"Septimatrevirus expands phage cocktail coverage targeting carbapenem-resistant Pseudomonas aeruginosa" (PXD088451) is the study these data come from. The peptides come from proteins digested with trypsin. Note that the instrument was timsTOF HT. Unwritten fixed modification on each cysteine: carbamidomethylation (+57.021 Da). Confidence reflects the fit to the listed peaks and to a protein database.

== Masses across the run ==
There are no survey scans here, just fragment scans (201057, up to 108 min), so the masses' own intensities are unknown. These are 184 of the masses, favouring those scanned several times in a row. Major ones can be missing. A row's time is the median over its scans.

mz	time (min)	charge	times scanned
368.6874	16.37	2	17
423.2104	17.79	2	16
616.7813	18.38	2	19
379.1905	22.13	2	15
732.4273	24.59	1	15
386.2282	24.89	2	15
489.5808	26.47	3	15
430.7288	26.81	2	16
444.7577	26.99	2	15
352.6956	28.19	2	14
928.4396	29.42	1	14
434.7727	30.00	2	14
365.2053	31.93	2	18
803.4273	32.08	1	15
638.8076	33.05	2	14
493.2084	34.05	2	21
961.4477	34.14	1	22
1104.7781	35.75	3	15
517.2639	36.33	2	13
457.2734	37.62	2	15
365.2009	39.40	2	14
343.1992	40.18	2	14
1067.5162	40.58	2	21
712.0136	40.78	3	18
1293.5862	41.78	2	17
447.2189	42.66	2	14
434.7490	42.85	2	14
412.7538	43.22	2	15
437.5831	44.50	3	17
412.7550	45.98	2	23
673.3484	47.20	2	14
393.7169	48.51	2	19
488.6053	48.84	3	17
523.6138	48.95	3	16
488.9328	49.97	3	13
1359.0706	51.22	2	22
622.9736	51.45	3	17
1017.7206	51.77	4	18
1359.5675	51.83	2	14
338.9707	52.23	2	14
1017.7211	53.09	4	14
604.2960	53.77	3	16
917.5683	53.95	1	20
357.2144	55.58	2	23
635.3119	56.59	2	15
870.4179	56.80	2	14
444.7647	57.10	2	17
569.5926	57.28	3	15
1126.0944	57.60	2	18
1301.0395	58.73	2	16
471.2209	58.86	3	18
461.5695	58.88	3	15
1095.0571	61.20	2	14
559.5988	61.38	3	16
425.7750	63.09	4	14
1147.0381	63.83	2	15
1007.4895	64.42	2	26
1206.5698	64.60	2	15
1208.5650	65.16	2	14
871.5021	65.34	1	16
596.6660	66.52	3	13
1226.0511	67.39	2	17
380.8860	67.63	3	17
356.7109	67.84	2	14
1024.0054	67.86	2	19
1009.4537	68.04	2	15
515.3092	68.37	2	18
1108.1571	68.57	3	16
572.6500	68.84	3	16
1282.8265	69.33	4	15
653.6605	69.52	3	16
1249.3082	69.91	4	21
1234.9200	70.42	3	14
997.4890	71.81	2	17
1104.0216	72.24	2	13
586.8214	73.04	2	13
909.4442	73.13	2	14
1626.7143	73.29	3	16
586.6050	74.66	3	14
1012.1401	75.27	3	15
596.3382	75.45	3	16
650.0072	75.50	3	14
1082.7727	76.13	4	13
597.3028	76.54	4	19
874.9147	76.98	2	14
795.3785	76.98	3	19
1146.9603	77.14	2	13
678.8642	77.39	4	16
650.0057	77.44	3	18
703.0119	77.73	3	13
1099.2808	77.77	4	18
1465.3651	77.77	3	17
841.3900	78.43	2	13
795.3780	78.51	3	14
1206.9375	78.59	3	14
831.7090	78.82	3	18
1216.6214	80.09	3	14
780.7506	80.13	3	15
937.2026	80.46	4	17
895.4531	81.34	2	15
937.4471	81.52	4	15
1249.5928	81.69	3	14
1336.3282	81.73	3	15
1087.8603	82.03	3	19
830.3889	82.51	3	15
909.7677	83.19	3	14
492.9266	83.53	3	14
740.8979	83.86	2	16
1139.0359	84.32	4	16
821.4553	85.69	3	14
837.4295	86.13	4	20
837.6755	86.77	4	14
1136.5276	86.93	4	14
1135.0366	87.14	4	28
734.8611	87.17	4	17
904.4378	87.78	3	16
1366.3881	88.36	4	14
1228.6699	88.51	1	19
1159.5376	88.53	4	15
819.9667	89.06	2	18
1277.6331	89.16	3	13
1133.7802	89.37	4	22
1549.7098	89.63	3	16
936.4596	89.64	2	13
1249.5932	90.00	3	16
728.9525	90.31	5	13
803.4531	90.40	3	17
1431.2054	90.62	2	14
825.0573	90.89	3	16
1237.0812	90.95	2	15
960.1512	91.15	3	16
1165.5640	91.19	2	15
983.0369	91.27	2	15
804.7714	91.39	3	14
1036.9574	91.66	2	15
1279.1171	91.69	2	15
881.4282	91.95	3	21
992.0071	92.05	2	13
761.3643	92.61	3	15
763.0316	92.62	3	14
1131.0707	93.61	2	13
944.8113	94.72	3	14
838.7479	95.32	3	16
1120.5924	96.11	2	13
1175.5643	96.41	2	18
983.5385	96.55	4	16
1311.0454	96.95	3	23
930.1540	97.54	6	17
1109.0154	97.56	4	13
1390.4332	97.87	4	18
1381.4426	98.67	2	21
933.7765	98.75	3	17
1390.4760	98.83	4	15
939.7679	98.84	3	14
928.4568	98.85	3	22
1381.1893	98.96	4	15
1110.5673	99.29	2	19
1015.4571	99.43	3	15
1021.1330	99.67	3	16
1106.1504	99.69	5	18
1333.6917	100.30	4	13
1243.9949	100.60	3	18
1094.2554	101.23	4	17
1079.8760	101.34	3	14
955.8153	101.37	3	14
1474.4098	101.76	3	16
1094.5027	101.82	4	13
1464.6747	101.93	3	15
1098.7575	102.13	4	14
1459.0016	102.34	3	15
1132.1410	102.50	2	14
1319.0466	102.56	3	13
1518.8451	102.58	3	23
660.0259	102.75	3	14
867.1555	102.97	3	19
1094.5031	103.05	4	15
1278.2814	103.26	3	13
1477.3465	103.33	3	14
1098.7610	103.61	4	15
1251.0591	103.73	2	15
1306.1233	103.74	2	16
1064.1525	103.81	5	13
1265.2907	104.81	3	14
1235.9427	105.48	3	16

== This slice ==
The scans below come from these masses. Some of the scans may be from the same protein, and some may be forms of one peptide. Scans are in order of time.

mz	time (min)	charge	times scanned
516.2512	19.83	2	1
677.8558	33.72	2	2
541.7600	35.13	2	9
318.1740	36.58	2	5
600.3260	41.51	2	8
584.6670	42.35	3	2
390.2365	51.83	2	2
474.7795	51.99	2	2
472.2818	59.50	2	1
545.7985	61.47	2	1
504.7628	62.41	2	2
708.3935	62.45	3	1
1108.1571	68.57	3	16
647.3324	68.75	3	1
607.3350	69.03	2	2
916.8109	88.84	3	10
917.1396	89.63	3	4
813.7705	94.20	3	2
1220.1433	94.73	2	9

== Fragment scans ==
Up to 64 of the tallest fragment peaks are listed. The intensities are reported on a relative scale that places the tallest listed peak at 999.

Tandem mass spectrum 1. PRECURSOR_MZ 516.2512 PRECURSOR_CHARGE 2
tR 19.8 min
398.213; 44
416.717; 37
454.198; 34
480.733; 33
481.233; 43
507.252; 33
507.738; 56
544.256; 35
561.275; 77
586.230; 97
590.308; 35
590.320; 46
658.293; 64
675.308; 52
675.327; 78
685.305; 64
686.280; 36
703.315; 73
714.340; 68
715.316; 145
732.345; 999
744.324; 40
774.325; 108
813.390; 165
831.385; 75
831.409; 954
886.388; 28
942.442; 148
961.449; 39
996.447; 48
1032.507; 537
Proposed sequence: AEVGNYNHK
Estimated confidence: 0.99
Peak labels:
ion	m/z
y3+	398.213
y4+	561.275
y5+	675.327
y6+	732.345
y7+	831.409
y8++	480.733
y4-NH3+	544.256
y5-NH3+	658.293
y6-NH3+	715.316
y8-H2O+	942.442
b5-NH3+	454.198
precursor-H2O++	507.252
precursor-NH3++	507.738

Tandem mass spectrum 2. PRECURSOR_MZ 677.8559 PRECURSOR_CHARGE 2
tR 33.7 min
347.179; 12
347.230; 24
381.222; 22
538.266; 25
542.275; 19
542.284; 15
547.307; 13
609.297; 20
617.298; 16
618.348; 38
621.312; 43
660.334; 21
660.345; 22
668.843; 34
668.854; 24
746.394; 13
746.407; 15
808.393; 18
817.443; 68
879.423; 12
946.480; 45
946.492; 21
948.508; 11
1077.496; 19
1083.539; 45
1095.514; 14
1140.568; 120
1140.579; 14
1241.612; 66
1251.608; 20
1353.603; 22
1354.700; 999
Proposed sequence: LTGHEAQAAESLK
Estimated confidence: 0.99
Peak labels:
ion	m/z
y3+	347.230
y5+	547.307
y6+	618.348
y7+	746.407
y8+	817.443
y9+	946.480
y10+	1083.539
y10++	542.275
y11+	1140.568
y12+	1241.612
y12++	621.312
b5+	538.266
b6+	609.297
b8+	808.393
b9+	879.423
b11+	1095.514
b11-H2O+	1077.496
precursor-H2O++	668.843
precursor+	1354.700

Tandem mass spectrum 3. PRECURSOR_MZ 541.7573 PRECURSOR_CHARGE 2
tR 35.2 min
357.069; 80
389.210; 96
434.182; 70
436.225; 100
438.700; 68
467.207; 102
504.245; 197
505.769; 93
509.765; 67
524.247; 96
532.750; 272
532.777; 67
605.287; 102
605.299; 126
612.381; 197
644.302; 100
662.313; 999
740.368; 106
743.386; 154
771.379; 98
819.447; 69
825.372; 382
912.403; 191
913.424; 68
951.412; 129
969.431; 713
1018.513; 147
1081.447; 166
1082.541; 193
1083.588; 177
Proposed sequence: IGSYGTDVDR
Estimated confidence: 0.99
Peak labels:
ion	m/z
y3+	389.210
y4+	504.245
y5+	605.287
y6+	662.313
y7+	825.372
y8+	912.403
y9+	969.431
y6-H2O+	644.302
y9-H2O+	951.412
precursor-H2O++	532.750

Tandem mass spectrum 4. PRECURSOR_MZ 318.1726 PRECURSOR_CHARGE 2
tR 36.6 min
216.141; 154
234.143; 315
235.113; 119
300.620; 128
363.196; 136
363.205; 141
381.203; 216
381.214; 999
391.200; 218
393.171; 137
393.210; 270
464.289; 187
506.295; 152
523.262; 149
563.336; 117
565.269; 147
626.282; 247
Proposed sequence: no reliable match

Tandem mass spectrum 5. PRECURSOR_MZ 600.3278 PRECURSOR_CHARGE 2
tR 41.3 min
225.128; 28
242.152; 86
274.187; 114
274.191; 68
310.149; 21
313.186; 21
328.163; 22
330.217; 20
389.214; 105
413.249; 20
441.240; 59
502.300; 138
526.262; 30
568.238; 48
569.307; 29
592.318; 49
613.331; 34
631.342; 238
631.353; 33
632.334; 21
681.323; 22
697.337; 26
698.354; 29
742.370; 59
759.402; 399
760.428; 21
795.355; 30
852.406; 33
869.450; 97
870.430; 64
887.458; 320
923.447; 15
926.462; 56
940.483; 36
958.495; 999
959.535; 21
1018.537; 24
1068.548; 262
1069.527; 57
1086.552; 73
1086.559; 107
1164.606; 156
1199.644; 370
Proposed sequence: IQAQQEIDVR
Estimated confidence: 0.99
Peak labels:
ion	m/z
y2+	274.187
y3+	389.214
y4+	502.300
y5+	631.342
y6+	759.402
y7+	887.458
y8+	958.495
y9+	1086.552
b2+	242.152
b3+	313.186
b4+	441.240
b5+	569.307
b6+	698.354
b8+	926.462
y5-H2O+	613.331
y6-NH3+	742.370
y7-H2O+	869.450
y7-NH3+	870.430
y8-H2O+	940.483
y9-H2O+	1068.548
y9-NH3+	1069.527
b6-NH3+	681.323
a4+	413.249
precursor+	1199.644
internal QAQ	328.163

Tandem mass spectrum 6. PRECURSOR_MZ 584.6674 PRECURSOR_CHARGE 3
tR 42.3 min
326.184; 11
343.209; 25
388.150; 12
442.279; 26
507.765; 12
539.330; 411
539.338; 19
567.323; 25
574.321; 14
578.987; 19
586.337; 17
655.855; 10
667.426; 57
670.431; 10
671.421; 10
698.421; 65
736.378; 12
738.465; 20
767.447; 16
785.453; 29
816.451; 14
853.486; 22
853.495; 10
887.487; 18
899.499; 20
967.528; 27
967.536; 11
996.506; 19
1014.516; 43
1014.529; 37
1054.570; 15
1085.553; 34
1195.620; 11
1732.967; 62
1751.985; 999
Proposed sequence: RVEVTISNDAKPVAPR
Estimated confidence: 0.99
Peak labels:
ion	m/z
y3+	343.209
y4+	442.279
y5+	539.330
y6+	667.426
y7+	738.465
y8+	853.486
y9+	967.528
y10+	1054.570
b6+	698.421
b7+	785.453
b8+	899.499
b9+	1014.516
b9++	507.765
b10+	1085.553
b12++	655.855
y3-NH3+	326.184
b5-H2O+	567.323
b7-H2O+	767.447
b9-H2O+	996.506
precursor-NH3+++	578.987
precursor+	1751.985
internal SNDA	388.150

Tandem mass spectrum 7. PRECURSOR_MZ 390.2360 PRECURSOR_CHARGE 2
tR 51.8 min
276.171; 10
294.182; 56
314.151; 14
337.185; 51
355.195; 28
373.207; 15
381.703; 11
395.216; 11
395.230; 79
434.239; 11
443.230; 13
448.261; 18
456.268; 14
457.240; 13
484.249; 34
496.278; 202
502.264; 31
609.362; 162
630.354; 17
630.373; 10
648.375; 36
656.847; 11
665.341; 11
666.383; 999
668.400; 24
Proposed sequence: IGITTFK
Estimated confidence: 0.99
Peak labels:
ion	m/z
y2+	294.182
y3+	395.230
y4+	496.278
y5+	609.362
y6+	666.383
y2-H2O+	276.171
y6-H2O+	648.375
internal GITT	373.207

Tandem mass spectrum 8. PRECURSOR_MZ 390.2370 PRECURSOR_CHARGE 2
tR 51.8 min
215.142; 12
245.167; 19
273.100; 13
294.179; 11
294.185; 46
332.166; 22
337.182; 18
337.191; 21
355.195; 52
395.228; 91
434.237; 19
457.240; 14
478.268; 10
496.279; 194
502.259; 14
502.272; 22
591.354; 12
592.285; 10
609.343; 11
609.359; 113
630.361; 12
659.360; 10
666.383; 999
The same precursor as scan 7 and at about the same time. Shared peaks include scan 7's y2+, y3+, y4+, y5+ and y6+.
Proposed sequence: IGITTFK
Estimated confidence: 0.99
Peak labels:
ion	m/z
y2+	294.179
y3+	395.228
y4+	496.279
y5+	609.359
y6+	666.383
y4-H2O+	478.268
y5-H2O+	591.354

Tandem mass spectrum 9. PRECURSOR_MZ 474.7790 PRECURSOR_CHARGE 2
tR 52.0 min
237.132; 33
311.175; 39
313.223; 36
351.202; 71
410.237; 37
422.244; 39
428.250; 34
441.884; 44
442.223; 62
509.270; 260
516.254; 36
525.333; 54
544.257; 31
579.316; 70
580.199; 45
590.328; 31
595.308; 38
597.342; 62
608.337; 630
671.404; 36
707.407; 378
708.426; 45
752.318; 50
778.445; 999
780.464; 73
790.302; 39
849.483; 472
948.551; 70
Proposed sequence: VAAVVSAFGK
Estimated confidence: 0.99
Peak labels:
ion	m/z
y3+	351.202
y4+	422.244
y5+	509.270
y6+	608.337
y7+	707.407
y8+	778.445
y9+	849.483
y6-H2O+	590.328
precursor+	948.551

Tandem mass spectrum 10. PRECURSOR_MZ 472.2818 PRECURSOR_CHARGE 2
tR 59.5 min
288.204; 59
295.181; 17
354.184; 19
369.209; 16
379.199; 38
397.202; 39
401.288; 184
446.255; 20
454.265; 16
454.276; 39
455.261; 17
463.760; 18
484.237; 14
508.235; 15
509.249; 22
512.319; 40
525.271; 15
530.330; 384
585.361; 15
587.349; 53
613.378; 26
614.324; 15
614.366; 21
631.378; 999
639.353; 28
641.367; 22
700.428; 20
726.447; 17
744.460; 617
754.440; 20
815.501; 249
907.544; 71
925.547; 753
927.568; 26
Proposed sequence: QAITELLR
Estimated confidence: 0.99
Peak labels:
ion	m/z
y2+	288.204
y3+	401.288
y4+	530.330
y5+	631.378
y6+	744.460
y7+	815.501
y4-H2O+	512.319
y6-H2O+	726.447
b3-H2O+	295.181
b5-H2O+	525.271

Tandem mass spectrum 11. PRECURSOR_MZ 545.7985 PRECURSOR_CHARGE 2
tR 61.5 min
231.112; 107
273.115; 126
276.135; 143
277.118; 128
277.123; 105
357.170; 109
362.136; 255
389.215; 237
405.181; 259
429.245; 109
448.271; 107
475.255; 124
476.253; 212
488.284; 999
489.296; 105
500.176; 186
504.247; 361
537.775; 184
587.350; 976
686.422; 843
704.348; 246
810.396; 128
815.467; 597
Proposed sequence: AGFEVVVVDR
Estimated confidence: 0.99
Peak labels:
ion	m/z
y3+	389.215
y4+	488.284
y5+	587.350
y6+	686.422
y7+	815.467
b3+	276.135
b4+	405.181
b5+	504.247
a5+	476.253
internal FE	277.118
internal FEVV	475.255

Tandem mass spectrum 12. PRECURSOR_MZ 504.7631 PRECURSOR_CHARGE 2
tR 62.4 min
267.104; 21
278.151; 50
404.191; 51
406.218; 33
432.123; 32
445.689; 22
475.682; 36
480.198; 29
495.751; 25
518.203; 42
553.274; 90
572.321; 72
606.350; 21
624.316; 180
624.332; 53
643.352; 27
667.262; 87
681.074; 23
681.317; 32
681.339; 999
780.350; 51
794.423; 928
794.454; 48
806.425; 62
Proposed sequence: DVIGAFQMK
Estimated confidence: 0.99
Peak labels:
ion	m/z
y2+	278.151
y3+	406.218
y4+	553.274
y5+	624.316
y6+	681.339
y7+	794.423
precursor-H2O++	495.751
internal GAFQ	404.191

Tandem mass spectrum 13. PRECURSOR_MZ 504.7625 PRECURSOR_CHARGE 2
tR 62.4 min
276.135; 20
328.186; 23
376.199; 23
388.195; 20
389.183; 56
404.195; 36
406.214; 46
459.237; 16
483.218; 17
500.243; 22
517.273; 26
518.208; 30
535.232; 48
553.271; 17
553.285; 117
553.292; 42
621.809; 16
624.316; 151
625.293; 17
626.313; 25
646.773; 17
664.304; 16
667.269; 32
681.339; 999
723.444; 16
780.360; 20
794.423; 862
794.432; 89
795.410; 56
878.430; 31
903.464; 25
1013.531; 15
Same precursor as scan 12 and at about the same time. Shared peaks include that scan's y3+, y4+, y5+, y6+ and y7+.
Proposed sequence: DVIGAFQMK
Estimated confidence: 0.99
Peak labels:
ion	m/z
y3+	406.214
y4+	553.285
y5+	624.316
y6+	681.339
y7+	794.423
b3+	328.186
y3-NH3+	389.183
y6-NH3+	664.304
internal FQ	276.135
internal GAFQ	404.195

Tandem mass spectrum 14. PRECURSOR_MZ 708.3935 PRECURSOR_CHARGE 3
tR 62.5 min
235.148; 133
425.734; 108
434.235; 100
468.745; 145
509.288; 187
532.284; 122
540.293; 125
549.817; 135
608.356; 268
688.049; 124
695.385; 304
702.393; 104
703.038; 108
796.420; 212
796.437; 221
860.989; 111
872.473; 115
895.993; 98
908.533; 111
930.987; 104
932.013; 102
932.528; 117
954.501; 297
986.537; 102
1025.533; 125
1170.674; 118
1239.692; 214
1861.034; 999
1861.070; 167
Proposed sequence: YVAAVRPDLIASATSVGAPHK
Estimated confidence: 0.90
Peak labels:
ion	m/z
y5+	509.288
y6+	608.356
y7+	695.385
y8+	796.437
y9++	434.235
y10+	954.501
y11+	1025.533
y19+	1861.034
b8+	872.473
b10++	549.817
y10-H2O++	468.745
b12-NH3+	1239.692
a2+	235.148
precursor-H2O+++	702.393

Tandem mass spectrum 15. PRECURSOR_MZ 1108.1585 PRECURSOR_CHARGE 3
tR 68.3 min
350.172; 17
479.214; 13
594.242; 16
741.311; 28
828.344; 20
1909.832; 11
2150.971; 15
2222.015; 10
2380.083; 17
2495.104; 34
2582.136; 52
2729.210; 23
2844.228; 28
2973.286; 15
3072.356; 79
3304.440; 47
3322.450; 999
Proposed sequence: unknown

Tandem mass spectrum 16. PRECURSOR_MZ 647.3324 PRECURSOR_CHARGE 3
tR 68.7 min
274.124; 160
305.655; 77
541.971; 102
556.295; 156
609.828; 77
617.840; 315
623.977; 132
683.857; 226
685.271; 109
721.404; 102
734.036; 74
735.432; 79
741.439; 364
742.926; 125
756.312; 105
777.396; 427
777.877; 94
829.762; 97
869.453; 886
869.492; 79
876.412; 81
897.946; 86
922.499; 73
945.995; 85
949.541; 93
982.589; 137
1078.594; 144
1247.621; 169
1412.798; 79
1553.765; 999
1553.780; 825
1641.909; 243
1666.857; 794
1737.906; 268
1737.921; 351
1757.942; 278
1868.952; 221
Proposed sequence: AMALGMMHDLQPRPPFK
Estimated confidence: 0.99
Peak labels:
ion	m/z
y6+	741.439
y7+	869.492
y8+	982.589
y10++	617.840
y13+	1553.765
y13++	777.396
y14+	1666.857
y14+++	556.295
y15+	1737.906
y15++	869.453
y16+	1868.952
b3+	274.124

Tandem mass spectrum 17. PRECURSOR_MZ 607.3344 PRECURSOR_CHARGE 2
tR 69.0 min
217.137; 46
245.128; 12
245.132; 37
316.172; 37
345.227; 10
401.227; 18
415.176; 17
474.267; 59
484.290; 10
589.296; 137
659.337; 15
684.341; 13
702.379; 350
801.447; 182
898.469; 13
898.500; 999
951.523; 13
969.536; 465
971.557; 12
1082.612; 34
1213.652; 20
Proposed sequence: MIAPVLDEVAR
Estimated confidence: 0.99
Peak labels:
ion	m/z
y3+	345.227
y4+	474.267
y5+	589.296
y6+	702.379
y7+	801.447
y7++	401.227
y8+	898.500
y9+	969.536
y10+	1082.612
b2+	245.132
b3+	316.172
y9-H2O+	951.523
a2+	217.137

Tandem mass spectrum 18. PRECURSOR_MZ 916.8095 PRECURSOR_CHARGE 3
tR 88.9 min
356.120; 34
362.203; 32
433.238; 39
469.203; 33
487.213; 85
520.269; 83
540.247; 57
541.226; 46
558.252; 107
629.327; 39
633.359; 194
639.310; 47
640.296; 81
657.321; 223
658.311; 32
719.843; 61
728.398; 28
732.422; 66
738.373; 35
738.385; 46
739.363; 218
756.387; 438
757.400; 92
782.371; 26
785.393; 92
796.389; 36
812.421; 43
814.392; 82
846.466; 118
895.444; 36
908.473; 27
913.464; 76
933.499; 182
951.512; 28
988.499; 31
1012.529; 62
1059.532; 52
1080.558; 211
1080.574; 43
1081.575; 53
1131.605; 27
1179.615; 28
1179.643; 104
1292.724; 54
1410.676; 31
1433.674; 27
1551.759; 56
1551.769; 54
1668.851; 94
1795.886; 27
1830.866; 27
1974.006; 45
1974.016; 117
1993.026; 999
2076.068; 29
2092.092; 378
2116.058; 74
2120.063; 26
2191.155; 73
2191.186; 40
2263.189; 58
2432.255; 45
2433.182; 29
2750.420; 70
Proposed sequence: GDNSLAVVPVSDNSTLVFSNVISASGAK
Estimated confidence: 0.99
Peak labels:
ion	m/z
y4+	362.203
y5+	433.238
y6+	520.269
y7+	633.359
y8+	732.422
y9+	846.466
y10+	933.499
y11+	1080.574
y12+	1179.643
y13+	1292.724
y20+	1993.026
y21+	2092.092
y22+	2191.155
y23++	1131.605
b5+	487.213
b6+	558.252
b7+	657.321
b8+	756.387
b17+	1668.851
b21+	2116.058
y20-NH3++	988.499
b4-H2O+	356.120
b5-H2O+	469.203
b6-H2O+	540.247
b6-NH3+	541.226
b7-H2O+	639.310
b7-NH3+	640.296
b8-H2O+	738.373
b8-NH3+	739.363
b16-H2O+	1551.769
a7+	629.327
a8+	728.398
y11+ iso1	1081.575

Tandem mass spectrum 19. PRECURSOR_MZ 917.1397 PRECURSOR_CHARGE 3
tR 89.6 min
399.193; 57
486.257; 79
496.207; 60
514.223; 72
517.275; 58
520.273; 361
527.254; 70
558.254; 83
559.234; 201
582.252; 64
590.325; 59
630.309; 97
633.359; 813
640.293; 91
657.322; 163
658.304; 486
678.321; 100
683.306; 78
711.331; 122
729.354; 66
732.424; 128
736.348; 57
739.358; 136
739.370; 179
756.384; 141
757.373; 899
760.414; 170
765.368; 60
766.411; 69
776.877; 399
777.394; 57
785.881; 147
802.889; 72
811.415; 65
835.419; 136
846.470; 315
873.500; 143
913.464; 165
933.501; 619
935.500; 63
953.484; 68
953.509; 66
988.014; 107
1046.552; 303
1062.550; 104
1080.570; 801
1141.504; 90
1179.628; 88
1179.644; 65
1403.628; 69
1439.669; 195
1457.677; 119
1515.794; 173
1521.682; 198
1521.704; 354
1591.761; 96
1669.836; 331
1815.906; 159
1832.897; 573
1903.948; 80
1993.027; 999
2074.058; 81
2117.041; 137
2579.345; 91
Against scan 18, this peptide measures about 0.99 Da heavier. The peaks in common include that scan's y6+, y7+, y8+, y9+, y10+, y11+, y12+ and y20+. Moved by the same mass: that scan's b6+ to 559.234, b7+ to 658.304, b8+ to 757.373, b17+ to 1669.836, b21+ to 2117.041.
Proposed sequence: GDN(deam)SLAVVPVSDNSTLVFSNVISASGAK
Estimated confidence: 0.80
Also possible: something else (prob. 0.20)
Peak labels:
ion	m/z
y6+	520.273
y7+	633.359
y8+	732.424
y9+	846.470
y10+	933.501
y11+	1080.570
y12+	1179.644
y12++	590.325
y20+	1993.027
y21++	1046.552
b6+	559.234
b7+	658.304
b8+	757.373
b15+	1457.677
b17+	1669.836
b19+	1903.948
b21+	2117.041
y11-H2O+	1062.550
y20-H2O++	988.014
y24-NH3++	1179.628
b7-H2O+	640.293
b8-H2O+	739.358
b15-H2O+	1439.669
a7+	630.309

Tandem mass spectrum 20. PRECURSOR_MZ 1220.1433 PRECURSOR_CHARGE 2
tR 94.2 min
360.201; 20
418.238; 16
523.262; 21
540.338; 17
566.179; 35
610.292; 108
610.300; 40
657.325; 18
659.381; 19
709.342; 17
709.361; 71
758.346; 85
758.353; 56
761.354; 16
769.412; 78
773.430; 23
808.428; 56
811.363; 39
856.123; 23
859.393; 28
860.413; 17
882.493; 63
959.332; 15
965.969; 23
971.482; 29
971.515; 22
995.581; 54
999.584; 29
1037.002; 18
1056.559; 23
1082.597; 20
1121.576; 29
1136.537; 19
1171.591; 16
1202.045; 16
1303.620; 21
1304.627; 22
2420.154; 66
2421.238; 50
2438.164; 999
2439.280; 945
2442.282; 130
Proposed sequence: VVDIDGGLLLSGDTLYVVSYQGR
Estimated confidence: 0.90
Peak labels:
ion	m/z
y3+	360.201
y4+	523.262
y5+	610.292
y6+	709.361
y7+	808.428
y8+	971.482
b8+	769.412
b9+	882.493
b10+	995.581
b11+	1082.597
precursor+	2439.280

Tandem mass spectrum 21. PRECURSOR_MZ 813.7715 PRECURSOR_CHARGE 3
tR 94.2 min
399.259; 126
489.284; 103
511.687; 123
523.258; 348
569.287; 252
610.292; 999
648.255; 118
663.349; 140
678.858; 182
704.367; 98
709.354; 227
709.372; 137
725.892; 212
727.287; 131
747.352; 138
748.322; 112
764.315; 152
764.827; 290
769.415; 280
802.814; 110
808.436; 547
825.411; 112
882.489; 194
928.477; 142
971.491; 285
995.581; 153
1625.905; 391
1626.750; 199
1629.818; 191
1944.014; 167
The same neutral mass as scan 20, at another charge and at about the same time. Recurring here: scan 20's b8+, b9+, b10+, y4+, y5+, y6+, y7+ and y8+.
Proposed sequence: VVDIDGGLLLSGDTLYVVSYQGR
Estimated confidence: 0.90
Peak labels:
ion	m/z
y4+	523.258
y5+	610.292
y6+	709.354
y7+	808.436
y8+	971.491
y20+++	709.372
b8+	769.415
b9+	882.489
b10+	995.581

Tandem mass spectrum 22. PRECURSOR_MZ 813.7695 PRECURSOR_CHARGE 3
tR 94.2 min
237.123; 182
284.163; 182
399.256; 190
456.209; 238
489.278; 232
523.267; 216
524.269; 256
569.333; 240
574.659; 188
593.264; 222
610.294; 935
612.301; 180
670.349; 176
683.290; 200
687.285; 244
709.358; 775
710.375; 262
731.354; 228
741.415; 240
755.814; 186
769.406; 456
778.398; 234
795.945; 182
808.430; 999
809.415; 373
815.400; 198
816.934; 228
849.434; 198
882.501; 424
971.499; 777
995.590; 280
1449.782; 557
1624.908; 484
Same precursor as scan 21 and at about the same time. The peaks in common include that scan's b8+, b9+, b10+, y4+, y5+, y6+, y7+ and y8+.
Proposed sequence: VVDIDGGLLLSGDTLYVVSYQGR
Estimated confidence: 0.90
Peak labels:
ion	m/z
y4+	523.267
y5+	610.294
y6+	709.358
y7+	808.430
y8+	971.499
b8+	769.406
b9+	882.501
b10+	995.590
y5-NH3+	593.264
b5-H2O+	524.269
a8+	741.415

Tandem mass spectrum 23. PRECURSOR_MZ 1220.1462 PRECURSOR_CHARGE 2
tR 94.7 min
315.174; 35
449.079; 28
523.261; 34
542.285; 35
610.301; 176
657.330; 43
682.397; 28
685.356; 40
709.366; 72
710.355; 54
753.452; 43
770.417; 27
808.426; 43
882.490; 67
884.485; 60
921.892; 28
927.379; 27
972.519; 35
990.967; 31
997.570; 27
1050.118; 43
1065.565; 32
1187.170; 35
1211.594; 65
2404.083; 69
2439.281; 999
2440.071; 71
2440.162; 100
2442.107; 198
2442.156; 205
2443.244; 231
Same precursor as scan 20. Recurring here: that scan's b9+, y4+, y5+, y6+ and y7+.
Proposed sequence: VVDIDGGLLLSGDTLYVVSYQGR
Estimated confidence: 0.90
Peak labels:
ion	m/z
y4+	523.261
y5+	610.301
y6+	709.366
y7+	808.426
b5+	542.285
b9+	882.490
precursor+	2439.281

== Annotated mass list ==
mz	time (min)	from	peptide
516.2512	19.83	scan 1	AEVGNYNHK
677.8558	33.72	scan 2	LTGHEAQAAESLK
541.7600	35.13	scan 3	IGSYGTDVDR
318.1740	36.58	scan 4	no label
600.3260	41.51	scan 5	IQAQQEIDVR
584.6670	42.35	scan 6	RVEVTISNDAKPVAPR
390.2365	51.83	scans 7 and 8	IGITTFK
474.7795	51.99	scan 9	VAAVVSAFGK
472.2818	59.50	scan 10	QAITELLR
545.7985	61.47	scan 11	AGFEVVVVDR
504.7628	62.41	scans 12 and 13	DVIGAFQMK
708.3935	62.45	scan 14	YVAAVRPDLIASATSVGAPHK
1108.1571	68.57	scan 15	no label
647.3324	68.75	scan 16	AMALGMMHDLQPRPPFK
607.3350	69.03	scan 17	MIAPVLDEVAR
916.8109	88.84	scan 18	GDNSLAVVPVSDNSTLVFSNVISASGAK
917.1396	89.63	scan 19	GDN(deam)SLAVVPVSDNSTLVFSNVISASGAK (uncertain)
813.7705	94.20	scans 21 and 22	VVDIDGGLLLSGDTLYVVSYQGR
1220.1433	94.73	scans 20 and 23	VVDIDGGLLLSGDTLYVVSYQGR